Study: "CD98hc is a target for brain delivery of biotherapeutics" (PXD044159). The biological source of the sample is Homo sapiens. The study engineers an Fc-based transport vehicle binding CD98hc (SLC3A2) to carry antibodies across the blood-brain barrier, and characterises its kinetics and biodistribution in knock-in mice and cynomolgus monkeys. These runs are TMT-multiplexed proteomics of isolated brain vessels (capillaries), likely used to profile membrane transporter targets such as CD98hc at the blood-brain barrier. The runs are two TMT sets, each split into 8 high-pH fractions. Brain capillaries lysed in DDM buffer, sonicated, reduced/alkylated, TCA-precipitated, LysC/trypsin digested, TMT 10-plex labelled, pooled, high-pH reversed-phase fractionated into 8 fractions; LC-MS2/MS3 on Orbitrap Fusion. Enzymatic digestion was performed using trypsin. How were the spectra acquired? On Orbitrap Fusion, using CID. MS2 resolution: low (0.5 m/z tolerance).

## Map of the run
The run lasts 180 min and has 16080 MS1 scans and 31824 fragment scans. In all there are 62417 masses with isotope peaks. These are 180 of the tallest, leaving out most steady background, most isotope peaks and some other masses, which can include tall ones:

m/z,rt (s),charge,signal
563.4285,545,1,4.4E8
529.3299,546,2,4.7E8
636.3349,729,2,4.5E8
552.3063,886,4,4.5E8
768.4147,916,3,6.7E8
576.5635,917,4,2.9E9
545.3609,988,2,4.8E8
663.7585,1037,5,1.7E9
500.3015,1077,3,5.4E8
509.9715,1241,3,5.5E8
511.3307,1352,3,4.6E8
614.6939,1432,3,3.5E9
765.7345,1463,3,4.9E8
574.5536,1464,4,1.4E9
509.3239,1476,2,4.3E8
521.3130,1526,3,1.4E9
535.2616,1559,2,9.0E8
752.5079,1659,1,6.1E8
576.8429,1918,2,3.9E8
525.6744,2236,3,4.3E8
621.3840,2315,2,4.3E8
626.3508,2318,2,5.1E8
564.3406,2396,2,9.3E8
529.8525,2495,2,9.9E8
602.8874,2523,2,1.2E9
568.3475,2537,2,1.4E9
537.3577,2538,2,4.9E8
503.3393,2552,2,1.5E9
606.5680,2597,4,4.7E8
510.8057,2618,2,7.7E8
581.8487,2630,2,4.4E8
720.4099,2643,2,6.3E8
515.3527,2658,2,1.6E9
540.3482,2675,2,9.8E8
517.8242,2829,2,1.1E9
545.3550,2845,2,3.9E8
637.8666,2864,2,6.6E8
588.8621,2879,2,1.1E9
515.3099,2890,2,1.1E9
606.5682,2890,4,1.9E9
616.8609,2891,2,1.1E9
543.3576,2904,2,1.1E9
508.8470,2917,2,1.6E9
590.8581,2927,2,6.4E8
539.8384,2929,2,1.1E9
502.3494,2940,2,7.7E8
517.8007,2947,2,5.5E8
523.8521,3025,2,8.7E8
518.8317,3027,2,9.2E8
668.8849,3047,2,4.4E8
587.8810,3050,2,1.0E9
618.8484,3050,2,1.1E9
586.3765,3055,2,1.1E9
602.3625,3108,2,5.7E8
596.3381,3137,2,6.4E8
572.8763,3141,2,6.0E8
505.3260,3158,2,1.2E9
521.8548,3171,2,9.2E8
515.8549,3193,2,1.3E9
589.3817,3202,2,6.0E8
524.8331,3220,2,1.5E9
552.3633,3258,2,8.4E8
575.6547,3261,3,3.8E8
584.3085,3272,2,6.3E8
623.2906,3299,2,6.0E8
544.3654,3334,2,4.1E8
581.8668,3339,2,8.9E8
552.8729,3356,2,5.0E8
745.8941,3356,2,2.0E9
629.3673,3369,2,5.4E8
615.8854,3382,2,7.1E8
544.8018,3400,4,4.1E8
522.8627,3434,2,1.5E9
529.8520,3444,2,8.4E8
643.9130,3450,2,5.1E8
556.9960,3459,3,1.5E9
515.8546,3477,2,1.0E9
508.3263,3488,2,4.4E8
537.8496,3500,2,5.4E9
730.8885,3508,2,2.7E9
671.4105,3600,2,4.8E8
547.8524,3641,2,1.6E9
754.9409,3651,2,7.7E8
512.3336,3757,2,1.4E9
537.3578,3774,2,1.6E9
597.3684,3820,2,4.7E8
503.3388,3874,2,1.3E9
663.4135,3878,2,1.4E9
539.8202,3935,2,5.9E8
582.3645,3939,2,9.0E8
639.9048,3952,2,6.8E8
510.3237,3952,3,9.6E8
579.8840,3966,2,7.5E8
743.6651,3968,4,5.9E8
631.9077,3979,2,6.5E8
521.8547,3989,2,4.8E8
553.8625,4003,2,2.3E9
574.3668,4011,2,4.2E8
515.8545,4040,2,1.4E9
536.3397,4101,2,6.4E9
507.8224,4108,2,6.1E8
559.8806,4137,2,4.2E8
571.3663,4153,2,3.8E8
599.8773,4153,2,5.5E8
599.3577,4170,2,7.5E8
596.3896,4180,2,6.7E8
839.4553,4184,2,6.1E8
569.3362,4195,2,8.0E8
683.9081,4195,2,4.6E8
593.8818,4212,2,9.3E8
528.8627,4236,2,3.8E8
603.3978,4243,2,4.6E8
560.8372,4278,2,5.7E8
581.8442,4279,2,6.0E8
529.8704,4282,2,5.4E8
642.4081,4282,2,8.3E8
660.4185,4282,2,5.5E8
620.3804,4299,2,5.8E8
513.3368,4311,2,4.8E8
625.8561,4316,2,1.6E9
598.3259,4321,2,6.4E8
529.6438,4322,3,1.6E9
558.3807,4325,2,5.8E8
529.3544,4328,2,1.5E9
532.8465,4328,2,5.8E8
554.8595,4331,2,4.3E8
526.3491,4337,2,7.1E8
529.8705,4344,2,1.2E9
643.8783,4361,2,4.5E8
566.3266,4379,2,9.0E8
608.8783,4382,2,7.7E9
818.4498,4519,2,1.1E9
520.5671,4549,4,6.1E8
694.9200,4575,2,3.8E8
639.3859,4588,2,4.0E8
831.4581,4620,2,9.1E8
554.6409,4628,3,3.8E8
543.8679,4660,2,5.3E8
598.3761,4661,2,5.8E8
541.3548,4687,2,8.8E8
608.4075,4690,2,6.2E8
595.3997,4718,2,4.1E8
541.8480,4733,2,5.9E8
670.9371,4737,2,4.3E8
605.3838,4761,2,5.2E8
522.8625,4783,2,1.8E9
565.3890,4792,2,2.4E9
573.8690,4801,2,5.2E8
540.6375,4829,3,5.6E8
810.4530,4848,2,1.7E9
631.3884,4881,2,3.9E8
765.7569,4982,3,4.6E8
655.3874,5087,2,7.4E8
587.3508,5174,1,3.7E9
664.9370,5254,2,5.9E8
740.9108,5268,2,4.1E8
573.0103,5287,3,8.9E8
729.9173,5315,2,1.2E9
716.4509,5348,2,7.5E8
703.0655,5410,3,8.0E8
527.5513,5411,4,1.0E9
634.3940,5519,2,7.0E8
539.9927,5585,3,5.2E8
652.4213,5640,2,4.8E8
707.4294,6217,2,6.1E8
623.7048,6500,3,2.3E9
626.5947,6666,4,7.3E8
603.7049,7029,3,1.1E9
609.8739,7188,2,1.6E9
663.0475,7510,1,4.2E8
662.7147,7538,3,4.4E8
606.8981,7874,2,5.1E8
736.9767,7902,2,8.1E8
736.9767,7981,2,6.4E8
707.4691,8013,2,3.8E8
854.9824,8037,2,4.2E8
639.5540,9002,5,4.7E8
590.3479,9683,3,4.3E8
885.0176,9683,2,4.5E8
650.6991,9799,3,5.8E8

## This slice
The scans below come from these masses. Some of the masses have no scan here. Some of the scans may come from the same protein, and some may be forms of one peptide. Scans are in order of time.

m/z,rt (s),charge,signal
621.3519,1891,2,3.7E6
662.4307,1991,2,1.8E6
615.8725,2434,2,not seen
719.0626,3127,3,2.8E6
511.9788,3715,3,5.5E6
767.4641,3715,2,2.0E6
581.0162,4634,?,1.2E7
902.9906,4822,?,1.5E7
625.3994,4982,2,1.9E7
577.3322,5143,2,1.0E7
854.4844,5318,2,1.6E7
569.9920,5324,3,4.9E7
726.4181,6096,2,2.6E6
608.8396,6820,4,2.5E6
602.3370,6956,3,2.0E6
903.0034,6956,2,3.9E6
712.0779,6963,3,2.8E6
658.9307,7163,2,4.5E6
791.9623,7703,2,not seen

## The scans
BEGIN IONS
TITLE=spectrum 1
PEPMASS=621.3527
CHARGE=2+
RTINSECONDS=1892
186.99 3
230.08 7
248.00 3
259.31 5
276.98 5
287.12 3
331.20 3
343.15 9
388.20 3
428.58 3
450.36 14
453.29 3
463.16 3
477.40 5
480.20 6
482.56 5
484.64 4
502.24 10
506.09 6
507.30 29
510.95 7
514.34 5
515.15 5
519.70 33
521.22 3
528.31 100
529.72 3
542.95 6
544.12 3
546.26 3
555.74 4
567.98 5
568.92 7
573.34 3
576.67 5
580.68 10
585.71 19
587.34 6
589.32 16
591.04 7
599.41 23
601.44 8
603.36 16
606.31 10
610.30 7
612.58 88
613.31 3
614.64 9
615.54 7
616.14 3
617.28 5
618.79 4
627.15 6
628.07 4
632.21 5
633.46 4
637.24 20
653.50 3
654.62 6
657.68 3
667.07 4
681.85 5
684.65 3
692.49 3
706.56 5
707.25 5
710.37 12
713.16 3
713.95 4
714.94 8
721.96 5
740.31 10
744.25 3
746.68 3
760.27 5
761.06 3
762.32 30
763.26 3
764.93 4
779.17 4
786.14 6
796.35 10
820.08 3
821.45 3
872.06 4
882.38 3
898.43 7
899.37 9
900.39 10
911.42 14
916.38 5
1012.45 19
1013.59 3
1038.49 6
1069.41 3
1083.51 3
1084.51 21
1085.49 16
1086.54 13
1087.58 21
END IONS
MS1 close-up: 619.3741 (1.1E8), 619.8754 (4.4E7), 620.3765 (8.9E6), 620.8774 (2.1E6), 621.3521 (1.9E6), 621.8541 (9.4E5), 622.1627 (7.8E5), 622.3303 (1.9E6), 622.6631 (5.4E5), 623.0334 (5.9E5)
Ranking:
- [+229.1629]-TGNLFHRPA	high
Protein: Proline dehydrogenase 1, mitochondrial (PRODH, O43272)
Interpreted peaks: y2 at 186.99, b1 at 331.20, y3 at 343.15, b2 at 388.20, b6^2 at 450.36, y4-17 at 463.16, y4 at 480.20, b3 at 502.24, b7^2 at 528.31, p-18^2 at 612.58, y5 at 627.15, y6 at 740.31, b5-18 at 744.25, b5 at 762.32, b5 M+1 at 763.26, b6-17 at 882.38, b6 at 899.37, y8 at 911.42, b7-17 at 1038.49

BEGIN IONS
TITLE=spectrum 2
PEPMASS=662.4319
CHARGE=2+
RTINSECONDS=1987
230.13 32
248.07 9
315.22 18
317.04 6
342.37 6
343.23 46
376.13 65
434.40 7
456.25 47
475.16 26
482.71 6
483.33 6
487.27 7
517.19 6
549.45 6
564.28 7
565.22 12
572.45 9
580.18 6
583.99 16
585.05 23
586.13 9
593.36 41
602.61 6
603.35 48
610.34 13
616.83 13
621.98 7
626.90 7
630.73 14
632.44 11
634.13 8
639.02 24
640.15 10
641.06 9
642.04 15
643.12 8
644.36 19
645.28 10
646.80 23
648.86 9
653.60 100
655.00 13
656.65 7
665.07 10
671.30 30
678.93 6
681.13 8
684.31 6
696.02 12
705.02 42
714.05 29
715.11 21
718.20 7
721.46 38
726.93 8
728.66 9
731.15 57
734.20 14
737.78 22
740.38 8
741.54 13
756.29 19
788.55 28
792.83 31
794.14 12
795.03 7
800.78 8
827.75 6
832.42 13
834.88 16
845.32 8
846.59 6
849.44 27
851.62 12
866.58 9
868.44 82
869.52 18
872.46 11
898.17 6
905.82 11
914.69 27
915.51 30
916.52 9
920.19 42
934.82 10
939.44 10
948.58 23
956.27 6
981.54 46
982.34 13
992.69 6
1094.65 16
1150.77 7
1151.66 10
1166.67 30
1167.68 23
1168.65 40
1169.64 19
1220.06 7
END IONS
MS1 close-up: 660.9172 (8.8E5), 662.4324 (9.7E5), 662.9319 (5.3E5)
Ranking:
- [+229.1629]-ILHQQVK[+229.1629]	high
Protein: Vam6/Vps39-like protein (VPS39, Q96JC1)
Interpreted peaks: a1 at 315.22, b1 at 343.23, y1 at 376.13, b2 at 456.25, b3 at 593.36, y3 at 603.35, p-18^2 at 653.60, b4 at 721.46, b5-17 at 832.42, b5 at 849.44, y5 at 868.44, y5 M+1 at 869.52, b6 at 948.58, y6 at 981.54

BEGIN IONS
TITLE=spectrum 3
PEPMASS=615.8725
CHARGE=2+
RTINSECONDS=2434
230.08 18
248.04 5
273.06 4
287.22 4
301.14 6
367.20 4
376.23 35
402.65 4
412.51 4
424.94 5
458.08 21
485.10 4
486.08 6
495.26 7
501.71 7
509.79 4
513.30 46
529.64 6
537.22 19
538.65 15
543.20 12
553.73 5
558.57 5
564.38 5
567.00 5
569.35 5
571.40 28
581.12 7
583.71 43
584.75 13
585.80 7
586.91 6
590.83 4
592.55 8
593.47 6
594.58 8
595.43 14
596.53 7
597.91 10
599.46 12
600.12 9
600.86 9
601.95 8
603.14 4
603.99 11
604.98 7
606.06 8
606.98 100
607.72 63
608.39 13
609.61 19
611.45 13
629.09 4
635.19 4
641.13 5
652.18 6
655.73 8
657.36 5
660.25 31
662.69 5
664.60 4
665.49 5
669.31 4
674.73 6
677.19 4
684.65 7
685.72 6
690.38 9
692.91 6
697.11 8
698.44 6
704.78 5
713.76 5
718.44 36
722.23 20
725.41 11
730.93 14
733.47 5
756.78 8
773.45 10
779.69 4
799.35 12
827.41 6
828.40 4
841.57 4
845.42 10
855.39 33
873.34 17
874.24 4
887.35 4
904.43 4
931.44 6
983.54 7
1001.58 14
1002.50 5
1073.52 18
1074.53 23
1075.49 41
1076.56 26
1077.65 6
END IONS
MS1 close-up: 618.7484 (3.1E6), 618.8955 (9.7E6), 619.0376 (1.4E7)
Ranking:
- [+229.1629]-GGNIFHK[+229.1629]	high
Protein: Intercellular adhesion molecule 2 (ICAM2, P13598)
Interpreted peaks: b1 at 287.22, y1 at 376.23, b3 at 458.08, y2-18 at 495.26, y2 at 513.30, b4 at 571.40, p-18^2 at 606.98, p-17^2 at 607.72, y3 at 660.25, b5 at 718.44, y4 at 773.45, b6 at 855.39

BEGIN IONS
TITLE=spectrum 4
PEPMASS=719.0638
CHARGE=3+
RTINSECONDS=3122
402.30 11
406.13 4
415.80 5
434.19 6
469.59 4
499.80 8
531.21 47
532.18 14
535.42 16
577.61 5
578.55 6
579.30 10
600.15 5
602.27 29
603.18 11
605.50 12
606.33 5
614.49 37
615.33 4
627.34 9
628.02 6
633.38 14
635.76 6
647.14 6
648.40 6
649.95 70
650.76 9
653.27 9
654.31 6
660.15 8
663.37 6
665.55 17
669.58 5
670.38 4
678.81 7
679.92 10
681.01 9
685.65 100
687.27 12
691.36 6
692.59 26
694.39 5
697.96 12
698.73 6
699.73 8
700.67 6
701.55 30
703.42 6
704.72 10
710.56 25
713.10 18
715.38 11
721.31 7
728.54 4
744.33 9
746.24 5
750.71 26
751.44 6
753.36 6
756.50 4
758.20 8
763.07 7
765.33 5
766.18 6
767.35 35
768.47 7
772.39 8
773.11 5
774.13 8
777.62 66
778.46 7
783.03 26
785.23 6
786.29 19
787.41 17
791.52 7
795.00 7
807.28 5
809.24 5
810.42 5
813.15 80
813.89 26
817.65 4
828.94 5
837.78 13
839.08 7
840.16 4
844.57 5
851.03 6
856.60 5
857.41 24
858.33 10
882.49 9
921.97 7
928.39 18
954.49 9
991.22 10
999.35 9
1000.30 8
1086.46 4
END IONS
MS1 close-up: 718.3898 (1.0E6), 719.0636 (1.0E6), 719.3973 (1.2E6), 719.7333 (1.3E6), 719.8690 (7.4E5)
Ranking:
- [+229.1629]-RSGASAAPAASAAAALAPSATR	high
Protein: Isoform 3 of Centromere protein V (CENPV, Q7Z7K6-3)
Interpreted peaks: y4 at 434.19, b9^2 at 499.80, y5 at 531.21, y5 M+1 at 532.18, b10^2 or y12-17^2 at 535.42, y13^2 or b11^2 at 579.30, y6 at 602.27, y6 M+1 at 603.18, b12^2 at 614.49, b13^2 at 649.95, y15^2 at 663.37, b14^2 at 685.65, p-18^3 at 713.10, y7 at 715.38, b16^2 or y18^2 at 777.62, y8 at 786.29, y19^2 at 813.89, y9 at 857.41, y9 M+1 at 858.33, y10 at 928.39, b21^2 at 991.22, y12 at 1086.46

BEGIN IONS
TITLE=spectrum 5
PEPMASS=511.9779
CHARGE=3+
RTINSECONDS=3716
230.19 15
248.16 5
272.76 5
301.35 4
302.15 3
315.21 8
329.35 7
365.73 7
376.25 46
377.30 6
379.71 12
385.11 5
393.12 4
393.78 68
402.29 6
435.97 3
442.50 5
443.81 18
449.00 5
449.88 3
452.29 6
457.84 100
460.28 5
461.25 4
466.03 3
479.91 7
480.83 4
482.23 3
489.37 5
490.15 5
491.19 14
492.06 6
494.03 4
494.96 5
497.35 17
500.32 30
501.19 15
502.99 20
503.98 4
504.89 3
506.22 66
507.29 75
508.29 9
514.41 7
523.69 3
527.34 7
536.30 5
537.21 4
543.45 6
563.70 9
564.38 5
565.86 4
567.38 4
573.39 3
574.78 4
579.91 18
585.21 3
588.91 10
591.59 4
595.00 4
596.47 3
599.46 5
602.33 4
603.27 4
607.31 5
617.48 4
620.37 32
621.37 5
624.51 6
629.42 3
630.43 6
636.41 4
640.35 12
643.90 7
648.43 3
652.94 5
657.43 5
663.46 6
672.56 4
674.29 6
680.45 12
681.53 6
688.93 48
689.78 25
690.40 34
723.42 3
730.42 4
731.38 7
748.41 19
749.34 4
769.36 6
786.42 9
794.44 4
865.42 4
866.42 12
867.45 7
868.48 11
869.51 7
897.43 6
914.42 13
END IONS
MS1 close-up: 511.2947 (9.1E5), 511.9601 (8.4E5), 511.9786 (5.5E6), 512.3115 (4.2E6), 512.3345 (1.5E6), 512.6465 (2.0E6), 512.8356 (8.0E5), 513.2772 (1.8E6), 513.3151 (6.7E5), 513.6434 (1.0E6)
Ranking:
- [+229.1629]-RGTLEQIMK[+229.1629]	high
Protein: MAP/microtubule affinity-regulating kinase 3 (MARK3, P27448) (or a close relative)
Interpreted peaks: y1 at 376.25, y1 M+1 at 377.30, b5^2 at 393.78, b6^2 at 457.84, p-18^3 at 506.22, y2 at 507.29, y2 M+1 at 508.29, b8^2 at 579.91, y3 at 620.37, y3 M+1 at 621.37, b4-17 at 640.35, b4 at 657.43, y4 at 748.41, y4 M+1 at 749.34, b5 at 786.42, b6 at 914.42

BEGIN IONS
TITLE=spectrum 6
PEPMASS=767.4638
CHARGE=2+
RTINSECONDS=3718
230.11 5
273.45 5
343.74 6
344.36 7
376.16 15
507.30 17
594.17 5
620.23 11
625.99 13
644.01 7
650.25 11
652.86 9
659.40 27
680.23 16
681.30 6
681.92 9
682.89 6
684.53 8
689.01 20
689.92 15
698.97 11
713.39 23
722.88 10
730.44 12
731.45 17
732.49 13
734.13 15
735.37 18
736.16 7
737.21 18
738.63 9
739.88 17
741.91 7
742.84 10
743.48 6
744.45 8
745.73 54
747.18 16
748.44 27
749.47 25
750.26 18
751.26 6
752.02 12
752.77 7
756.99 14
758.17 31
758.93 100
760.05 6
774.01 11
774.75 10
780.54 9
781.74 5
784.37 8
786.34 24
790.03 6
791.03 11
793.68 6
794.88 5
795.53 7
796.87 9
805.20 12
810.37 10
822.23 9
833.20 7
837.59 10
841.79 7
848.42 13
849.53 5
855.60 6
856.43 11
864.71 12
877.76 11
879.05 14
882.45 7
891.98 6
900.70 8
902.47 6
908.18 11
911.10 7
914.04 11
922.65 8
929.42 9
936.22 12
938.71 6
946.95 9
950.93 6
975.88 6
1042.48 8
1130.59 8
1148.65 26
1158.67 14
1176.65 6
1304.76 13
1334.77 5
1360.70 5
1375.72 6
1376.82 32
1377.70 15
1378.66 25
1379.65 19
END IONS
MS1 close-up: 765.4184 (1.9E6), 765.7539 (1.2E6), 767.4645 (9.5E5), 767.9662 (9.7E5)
The same neutral mass as scan 5, at another charge and at about the same time. Shared peaks include that scan's b5, y1, y2, y3 and y4.
Ranking:
- [+229.1629]-RGTLEQIMK[+229.1629]	high
Protein: MAP/microtubule affinity-regulating kinase 3 (MARK3, P27448) (or a close relative)
Interpreted peaks: y1 at 376.16, y2 at 507.30, y3 at 620.23, y4-17 at 731.45, y4 at 748.44, p-18^2 at 758.93, b5 at 786.34, y8 at 1148.65, b8 at 1158.67

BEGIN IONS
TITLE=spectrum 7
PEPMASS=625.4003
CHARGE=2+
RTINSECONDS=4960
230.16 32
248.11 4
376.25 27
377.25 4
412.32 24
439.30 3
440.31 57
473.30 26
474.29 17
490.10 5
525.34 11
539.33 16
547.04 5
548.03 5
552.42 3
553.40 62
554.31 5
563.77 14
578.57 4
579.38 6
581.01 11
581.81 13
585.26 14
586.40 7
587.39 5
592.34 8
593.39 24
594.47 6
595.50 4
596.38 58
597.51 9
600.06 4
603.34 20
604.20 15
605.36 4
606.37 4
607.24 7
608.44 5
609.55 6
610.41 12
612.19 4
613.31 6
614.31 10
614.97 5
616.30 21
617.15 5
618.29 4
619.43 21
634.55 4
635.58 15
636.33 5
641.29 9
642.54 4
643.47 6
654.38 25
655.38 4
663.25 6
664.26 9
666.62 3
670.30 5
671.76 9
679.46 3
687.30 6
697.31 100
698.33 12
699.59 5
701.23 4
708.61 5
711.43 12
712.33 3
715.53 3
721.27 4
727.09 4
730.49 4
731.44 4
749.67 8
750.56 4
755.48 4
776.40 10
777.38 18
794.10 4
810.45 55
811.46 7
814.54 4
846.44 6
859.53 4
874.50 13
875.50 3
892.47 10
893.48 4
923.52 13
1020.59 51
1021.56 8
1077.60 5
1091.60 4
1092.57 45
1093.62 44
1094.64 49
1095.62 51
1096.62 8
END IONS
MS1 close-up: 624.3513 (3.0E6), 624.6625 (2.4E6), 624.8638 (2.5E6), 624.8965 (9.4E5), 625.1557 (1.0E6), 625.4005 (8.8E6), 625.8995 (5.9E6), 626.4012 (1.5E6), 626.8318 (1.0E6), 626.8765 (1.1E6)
Ranking:
- [+229.1629]-PIITGYK[+229.1629]	high
Protein: Cell adhesion molecule 3 (CADM3, Q8N126)
Interpreted peaks: y1 at 376.25, y1 M+1 at 377.25, a2 at 412.32, b2 at 440.31, a3 at 525.34, y2 at 539.33, b3 at 553.40, b3 M+1 at 554.31, y3-17 at 579.38, y3 at 596.38, y3 M+1 at 597.51, p-18^2 at 616.30, b4-18 at 636.33, b4 at 654.38, b4 M+1 at 655.38, y4-18 at 679.46, y4 at 697.31, y4 M+1 at 698.33, b5 at 711.43, b5 M+1 at 712.33, y5 at 810.45, y5 M+1 at 811.46, b6 at 874.50, b6 M+1 at 875.50, y6 at 923.52

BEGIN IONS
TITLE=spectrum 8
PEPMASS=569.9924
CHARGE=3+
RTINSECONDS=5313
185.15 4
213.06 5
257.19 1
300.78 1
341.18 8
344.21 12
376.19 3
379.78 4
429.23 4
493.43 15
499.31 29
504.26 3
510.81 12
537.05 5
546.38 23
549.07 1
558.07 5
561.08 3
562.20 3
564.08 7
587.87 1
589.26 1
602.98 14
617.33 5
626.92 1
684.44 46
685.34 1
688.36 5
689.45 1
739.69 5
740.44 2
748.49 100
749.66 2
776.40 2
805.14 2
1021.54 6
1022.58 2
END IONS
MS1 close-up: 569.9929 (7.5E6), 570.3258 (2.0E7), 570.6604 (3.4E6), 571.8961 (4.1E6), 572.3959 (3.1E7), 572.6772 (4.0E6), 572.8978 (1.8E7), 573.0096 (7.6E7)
Ranking:
- VIQYLAYVASSHK[+229.1629]	high
Protein: Myosin-9 (MYH9, P35579)
Interpreted peaks: a2 at 185.15, b2 at 213.06, b3 at 341.18, y4^2 at 344.21, y1 at 376.19, y5^2 at 379.78, y6^2 at 429.23, y11-18^3 at 493.43, y11^3 at 499.31, b4 at 504.26, y7^2 at 510.81, y8^2 at 546.38, p-18^3 at 564.08, y9^2 at 602.98, b5 at 617.33, y10^2 at 684.44, b6 at 688.36, b6 M+1 at 689.45, y5-18 at 740.44, y11^2 at 748.49, y12^2 at 805.14, b9 at 1021.54, b9 M+1 at 1022.58

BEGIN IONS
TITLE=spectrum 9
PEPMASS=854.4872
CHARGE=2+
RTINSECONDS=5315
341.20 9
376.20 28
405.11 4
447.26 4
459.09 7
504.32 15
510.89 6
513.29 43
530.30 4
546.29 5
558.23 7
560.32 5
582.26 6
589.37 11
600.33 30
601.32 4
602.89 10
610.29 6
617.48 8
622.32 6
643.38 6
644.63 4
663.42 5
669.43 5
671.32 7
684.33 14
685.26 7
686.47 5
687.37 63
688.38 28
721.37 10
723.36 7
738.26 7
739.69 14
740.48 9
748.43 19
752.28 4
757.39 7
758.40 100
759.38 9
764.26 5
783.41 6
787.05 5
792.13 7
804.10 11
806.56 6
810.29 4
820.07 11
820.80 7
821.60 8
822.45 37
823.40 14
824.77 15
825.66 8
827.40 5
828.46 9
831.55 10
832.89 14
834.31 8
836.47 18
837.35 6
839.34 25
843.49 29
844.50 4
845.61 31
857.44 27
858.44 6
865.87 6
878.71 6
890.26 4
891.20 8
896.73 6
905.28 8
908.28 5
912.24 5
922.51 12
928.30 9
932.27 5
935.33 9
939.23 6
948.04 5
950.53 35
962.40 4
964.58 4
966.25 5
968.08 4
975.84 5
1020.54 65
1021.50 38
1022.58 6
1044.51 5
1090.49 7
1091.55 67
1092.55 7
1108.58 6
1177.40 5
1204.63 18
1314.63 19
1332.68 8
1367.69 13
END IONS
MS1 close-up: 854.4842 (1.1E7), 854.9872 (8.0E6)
Same neutral mass as scan 8, in a different charge state and at about the same time. Shared peaks include that scan's b3, b4, b6, y1, y8^2, y9^2, y10^2 and y11^2.
Ranking:
- VIQYLAYVASSHK[+229.1629]	high
Protein: Myosin-9 (MYH9, P35579)
Interpreted peaks: b3 at 341.20, y1 at 376.20, b4 at 504.32, y2 at 513.29, y8^2 at 546.29, y3-18 at 582.26, a5 at 589.37, y3 or b5-17 at 600.33, y9^2 at 602.89, y4-18 at 669.43, b6-17 at 671.32, y10^2 at 684.33, y4 at 687.37, b6 at 688.38, y11^2 at 748.43, y5 at 758.40, y5 M+1 at 759.38, b7-17 at 834.31, p-18^2 at 845.61, y6 at 857.44, y6 M+1 at 858.44, a8 at 922.51, b8 at 950.53, y7 at 1020.54, b10-18 at 1090.49, y8 at 1091.55, y8 M+1 at 1092.55, b10 at 1108.58, y9 at 1204.63, b12-18 at 1314.63, b12 at 1332.68, y10 at 1367.69

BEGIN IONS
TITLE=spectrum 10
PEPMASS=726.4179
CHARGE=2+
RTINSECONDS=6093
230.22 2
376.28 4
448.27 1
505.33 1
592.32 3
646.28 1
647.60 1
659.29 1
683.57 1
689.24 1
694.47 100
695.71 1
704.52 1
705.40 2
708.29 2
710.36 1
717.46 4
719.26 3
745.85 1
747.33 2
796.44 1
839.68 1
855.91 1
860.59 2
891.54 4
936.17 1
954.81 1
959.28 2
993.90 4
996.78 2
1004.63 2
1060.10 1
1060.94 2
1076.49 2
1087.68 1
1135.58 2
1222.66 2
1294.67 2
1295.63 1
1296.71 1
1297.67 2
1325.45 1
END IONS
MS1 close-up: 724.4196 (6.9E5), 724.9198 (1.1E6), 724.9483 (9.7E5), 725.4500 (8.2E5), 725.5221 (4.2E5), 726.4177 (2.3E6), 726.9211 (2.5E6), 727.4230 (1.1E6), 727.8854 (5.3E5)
Ranking:
- [+229.1629]-AM[+15.9949]LWLSEK[+229.1629]	fairly high
Protein: ATP-dependent 6-phosphofructokinase, liver type (PFKL, P17858)
Interpreted peaks: y1 at 376.28, y2 at 505.33, y3 at 592.32, y4 at 705.40, p-18^2 at 717.46, b5 at 860.59, y5 at 891.54, b7 at 1076.49

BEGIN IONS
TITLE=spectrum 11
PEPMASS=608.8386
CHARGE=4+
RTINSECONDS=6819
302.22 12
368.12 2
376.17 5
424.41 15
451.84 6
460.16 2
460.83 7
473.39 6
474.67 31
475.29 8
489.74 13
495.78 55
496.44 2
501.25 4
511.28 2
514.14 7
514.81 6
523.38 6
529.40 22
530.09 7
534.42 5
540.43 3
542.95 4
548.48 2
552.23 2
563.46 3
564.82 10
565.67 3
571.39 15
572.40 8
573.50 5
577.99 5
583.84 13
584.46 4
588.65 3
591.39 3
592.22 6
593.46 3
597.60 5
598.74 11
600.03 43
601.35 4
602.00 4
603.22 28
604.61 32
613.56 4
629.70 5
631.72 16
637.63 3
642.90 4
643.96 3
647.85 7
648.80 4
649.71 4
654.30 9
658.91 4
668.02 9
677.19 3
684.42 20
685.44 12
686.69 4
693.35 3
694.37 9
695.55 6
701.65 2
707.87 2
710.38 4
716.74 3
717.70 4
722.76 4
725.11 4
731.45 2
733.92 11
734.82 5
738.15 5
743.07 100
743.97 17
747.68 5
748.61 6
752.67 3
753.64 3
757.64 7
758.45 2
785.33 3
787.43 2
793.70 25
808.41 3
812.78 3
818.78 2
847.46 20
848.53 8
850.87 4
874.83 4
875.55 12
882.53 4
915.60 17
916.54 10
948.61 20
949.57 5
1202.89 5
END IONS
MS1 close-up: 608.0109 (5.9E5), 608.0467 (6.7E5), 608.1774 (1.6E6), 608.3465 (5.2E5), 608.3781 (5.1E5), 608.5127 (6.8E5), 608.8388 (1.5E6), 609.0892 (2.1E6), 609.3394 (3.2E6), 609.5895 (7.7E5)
Ranking:
- [+229.1629]-IEVLYTPTAMIRPDPPHPR	high
Protein: Cell adhesion molecule 3 (CADM3, Q8N126)
Interpreted peaks: y5^2 at 302.22, b5^2 at 424.41, b6^2 at 474.67, y13^3 at 495.78, y14^3 at 529.40, b3 at 571.39, y15^3 at 583.84, y5 at 603.22, p-18^4 at 604.61, b4 at 684.42, y12^2 at 694.37, y13-18^2 at 733.92, y13^2 at 743.07, y14^2 at 793.70, b5 at 847.46, b5 M+1 at 848.53, b14^2 at 915.60, b6 at 948.61, b6 M+1 at 949.57

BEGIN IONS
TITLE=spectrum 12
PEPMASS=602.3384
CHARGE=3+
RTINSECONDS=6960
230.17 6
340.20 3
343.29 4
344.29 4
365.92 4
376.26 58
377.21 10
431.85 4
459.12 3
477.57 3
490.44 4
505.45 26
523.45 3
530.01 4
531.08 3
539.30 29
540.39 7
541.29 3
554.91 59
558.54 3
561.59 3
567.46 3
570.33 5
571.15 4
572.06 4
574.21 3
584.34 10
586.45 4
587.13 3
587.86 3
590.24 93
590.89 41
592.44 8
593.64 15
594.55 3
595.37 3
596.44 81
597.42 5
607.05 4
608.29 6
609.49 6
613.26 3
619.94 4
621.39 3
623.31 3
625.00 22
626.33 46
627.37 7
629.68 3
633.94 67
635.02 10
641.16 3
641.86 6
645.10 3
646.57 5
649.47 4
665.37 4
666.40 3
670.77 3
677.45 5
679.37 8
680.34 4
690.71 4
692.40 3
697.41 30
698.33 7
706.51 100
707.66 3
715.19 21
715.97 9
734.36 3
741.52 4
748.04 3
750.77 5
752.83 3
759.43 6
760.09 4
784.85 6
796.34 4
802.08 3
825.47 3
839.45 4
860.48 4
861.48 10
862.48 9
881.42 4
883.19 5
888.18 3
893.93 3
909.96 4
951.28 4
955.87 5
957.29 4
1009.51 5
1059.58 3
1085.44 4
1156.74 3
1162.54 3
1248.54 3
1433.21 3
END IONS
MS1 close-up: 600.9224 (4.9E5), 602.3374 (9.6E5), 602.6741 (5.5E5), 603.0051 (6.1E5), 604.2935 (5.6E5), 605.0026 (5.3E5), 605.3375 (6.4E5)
Ranking:
- [+229.1629]-NFGSVQFVASYK[+229.1629]	high
Protein: Lactadherin (MFGE8, Q08431)
Interpreted peaks: b1 at 344.29, y1 at 376.26, y1 M+1 at 377.21, b7^2 at 505.45, y2 at 539.30, y2 M+1 at 540.39, b8^2 at 554.91, b9^2 at 590.24, p-18^3 at 596.44, b10-18^2 at 625.00, y3 at 626.33, y3 M+1 at 627.37, b10^2 at 633.94, y4-18 at 679.37, y4 at 697.41, y4 M+1 at 698.33, b11-18^2 at 706.51, b11^2 at 715.19, b5 at 734.36, b7 at 1009.51

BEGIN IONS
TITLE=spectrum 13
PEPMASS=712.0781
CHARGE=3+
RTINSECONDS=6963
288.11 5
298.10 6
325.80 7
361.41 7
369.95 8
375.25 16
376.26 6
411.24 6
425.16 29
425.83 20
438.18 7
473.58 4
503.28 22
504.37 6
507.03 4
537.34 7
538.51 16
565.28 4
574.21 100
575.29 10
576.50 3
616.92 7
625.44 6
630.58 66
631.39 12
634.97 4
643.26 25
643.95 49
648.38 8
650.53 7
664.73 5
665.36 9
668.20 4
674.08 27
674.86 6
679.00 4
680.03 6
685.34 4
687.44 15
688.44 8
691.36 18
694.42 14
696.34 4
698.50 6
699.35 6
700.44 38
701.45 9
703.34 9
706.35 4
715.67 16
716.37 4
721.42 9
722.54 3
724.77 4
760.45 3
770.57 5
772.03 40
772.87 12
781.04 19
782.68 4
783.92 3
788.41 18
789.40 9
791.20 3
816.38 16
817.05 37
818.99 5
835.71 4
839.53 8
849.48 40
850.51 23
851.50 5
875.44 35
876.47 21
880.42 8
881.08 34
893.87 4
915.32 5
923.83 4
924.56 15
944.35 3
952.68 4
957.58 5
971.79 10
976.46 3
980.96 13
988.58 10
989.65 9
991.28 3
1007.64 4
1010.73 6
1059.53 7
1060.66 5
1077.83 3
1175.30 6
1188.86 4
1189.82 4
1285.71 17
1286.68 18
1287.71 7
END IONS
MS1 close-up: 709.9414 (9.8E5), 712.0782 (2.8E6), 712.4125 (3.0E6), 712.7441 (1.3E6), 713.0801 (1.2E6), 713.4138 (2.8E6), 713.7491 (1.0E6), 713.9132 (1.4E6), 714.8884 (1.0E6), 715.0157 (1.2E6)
Ranking:
- [+229.1629]-AHVLAQPEAISTIAQSLR	high
Protein: Disheveled-associated activator of morphogenesis 2 (DAAM2, Q86T65)
Interpreted peaks: y3 at 375.25, y3 M+1 at 376.26, b6^2 at 425.16, y4 at 503.28, y4 M+1 at 504.37, b3 at 537.34, b8^2 at 538.51, y5 at 574.21, y5 M+1 at 575.29, b10^2 at 630.58, y12^2 at 643.26, b4 at 650.53, b11-17^2 or b11-18^2 at 665.36, b11^2 at 674.08, y6 at 687.44, y6 M+1 at 688.44, b5-18 at 703.34, b5 at 721.42, b5 M+1 at 722.54, b13-18^2 at 772.03, b13^2 at 781.04, y7 at 788.41, y7 M+1 at 789.40, b14^2 at 816.38, b6 at 849.48, b6 M+1 at 850.51, y8 at 875.44, y8 M+1 at 876.47, b15^2 at 880.42, b17^2 at 980.96, y9 at 988.58, y10 at 1059.53, y10 M+1 at 1060.66, y12 at 1285.71

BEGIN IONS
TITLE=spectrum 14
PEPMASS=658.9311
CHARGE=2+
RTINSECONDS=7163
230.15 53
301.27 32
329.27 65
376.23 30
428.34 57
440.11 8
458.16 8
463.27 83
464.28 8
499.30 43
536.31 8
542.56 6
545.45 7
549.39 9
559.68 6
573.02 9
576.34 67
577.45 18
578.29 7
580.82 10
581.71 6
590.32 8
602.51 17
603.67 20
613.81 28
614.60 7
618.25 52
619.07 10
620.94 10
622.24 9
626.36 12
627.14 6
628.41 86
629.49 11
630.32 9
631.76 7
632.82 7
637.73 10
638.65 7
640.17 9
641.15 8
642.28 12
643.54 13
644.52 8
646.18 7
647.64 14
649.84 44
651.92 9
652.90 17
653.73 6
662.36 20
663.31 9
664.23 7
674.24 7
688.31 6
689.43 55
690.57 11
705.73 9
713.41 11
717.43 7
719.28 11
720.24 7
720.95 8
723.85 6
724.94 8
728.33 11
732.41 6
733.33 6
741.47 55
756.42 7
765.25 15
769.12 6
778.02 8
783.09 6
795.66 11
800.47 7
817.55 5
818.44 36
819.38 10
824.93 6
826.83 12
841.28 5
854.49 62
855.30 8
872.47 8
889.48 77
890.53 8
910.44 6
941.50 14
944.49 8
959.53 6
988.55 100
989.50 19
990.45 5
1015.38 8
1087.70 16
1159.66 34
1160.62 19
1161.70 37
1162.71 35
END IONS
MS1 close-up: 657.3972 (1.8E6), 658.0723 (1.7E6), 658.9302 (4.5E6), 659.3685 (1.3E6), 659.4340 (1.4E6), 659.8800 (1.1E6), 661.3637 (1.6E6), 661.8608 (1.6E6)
Ranking:
- [+229.1629]-VVAEILSK[+229.1629]	high
Protein: Endophilin-A3 (SH3GL3, Q99963)
Interpreted peaks: a1 at 301.27, b1 at 329.27, y1 at 376.23, b2 at 428.34, y2 at 463.27, y2 M+1 at 464.28, b3 at 499.30, y3 at 576.34, y3 M+1 at 577.45, b4 at 628.41, b4 M+1 at 629.49, p-18^2 at 649.84, y4 at 689.43, y4 M+1 at 690.57, a5 at 713.41, b5 at 741.47, y5-18 at 800.47, y5 at 818.44, y5 M+1 at 819.38, b6 at 854.49, b6 M+1 at 855.30, y6-17 at 872.47, y6 at 889.48, y6 M+1 at 890.53, b7 at 941.50, y7 at 988.55, y7 M+1 at 989.50

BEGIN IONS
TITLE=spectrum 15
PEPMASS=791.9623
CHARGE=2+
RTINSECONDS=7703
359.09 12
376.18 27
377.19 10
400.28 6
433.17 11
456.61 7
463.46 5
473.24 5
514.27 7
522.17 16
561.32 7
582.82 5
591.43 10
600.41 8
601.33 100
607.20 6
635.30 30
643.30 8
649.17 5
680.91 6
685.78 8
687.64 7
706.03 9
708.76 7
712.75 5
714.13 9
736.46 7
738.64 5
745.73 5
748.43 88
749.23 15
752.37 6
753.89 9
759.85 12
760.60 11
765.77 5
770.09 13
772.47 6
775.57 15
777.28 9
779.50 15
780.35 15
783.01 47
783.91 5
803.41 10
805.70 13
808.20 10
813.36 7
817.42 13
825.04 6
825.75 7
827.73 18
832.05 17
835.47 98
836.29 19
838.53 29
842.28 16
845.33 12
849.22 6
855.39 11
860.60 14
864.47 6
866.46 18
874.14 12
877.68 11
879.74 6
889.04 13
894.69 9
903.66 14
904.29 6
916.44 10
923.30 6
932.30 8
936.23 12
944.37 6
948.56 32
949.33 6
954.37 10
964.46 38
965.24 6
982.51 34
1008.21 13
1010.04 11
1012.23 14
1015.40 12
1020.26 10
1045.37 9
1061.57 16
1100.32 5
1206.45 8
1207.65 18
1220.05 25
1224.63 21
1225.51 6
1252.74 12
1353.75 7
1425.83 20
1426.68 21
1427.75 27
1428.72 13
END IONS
Ranking:
- [+229.1629]-EYLLSFPAGK[+229.1629]	high
Protein: Vam6/Vps39-like protein (VPS39, Q96JC1)
Interpreted peaks: b1 at 359.09, y1 at 376.18, y2 at 433.17, b2 at 522.17, y4 at 601.33, b3 at 635.30, y5 or b4 at 748.43, p-18^2 at 783.01, b5-18 or y6-18 at 817.42, y6 at 835.47, y6 M+1 at 836.29, y7 at 948.56, b6-18 at 964.46, b6 at 982.51, y8 or b7-18 at 1061.57, b9 at 1207.65, y9 at 1224.63, y9 M+1 at 1225.51

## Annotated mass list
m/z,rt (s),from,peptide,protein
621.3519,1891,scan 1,[+229.1629]-TGNLFHRPA,PRODH
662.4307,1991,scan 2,[+229.1629]-ILHQQVK[+229.1629],VPS39
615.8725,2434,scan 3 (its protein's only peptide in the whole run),[+229.1629]-GGNIFHK[+229.1629],ICAM2 (rests on one peptide)
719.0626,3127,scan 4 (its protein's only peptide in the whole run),[+229.1629]-RSGASAAPAASAAAALAPSATR,CENPV (rests on one peptide)
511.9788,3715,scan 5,[+229.1629]-RGTLEQIMK[+229.1629],MARK3 (or a close relative)
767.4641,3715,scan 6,[+229.1629]-RGTLEQIMK[+229.1629],MARK3 (or a close relative)
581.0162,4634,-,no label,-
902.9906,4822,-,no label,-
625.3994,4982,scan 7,[+229.1629]-PIITGYK[+229.1629],CADM3
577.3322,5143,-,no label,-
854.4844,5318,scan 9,VIQYLAYVASSHK[+229.1629],MYH9
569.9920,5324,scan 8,VIQYLAYVASSHK[+229.1629],MYH9
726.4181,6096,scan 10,[+229.1629]-AM[+15.9949]LWLSEK[+229.1629],PFKL
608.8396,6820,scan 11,[+229.1629]-IEVLYTPTAMIRPDPPHPR,CADM3
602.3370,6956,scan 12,[+229.1629]-NFGSVQFVASYK[+229.1629],MFGE8
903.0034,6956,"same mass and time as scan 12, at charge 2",[+229.1629]-NFGSVQFVASYK[+229.1629],MFGE8
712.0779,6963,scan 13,[+229.1629]-AHVLAQPEAISTIAQSLR,DAAM2
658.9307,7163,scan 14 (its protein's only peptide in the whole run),[+229.1629]-VVAEILSK[+229.1629],SH3GL3 (rests on one peptide)
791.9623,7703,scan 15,[+229.1629]-EYLLSFPAGK[+229.1629],VPS39

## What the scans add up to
- Scans 2 and 15: 2 peptides of Vam6/Vps39-like protein (VPS39, Q96JC1). These scans cover residues 636-645 and 837-843 of its 886 residues.
- Scans 7 and 11: 2 peptides of Cell adhesion molecule 3 (CADM3, Q8N126). These scans cover residues 133-139 and 227-245 of its 398 residues.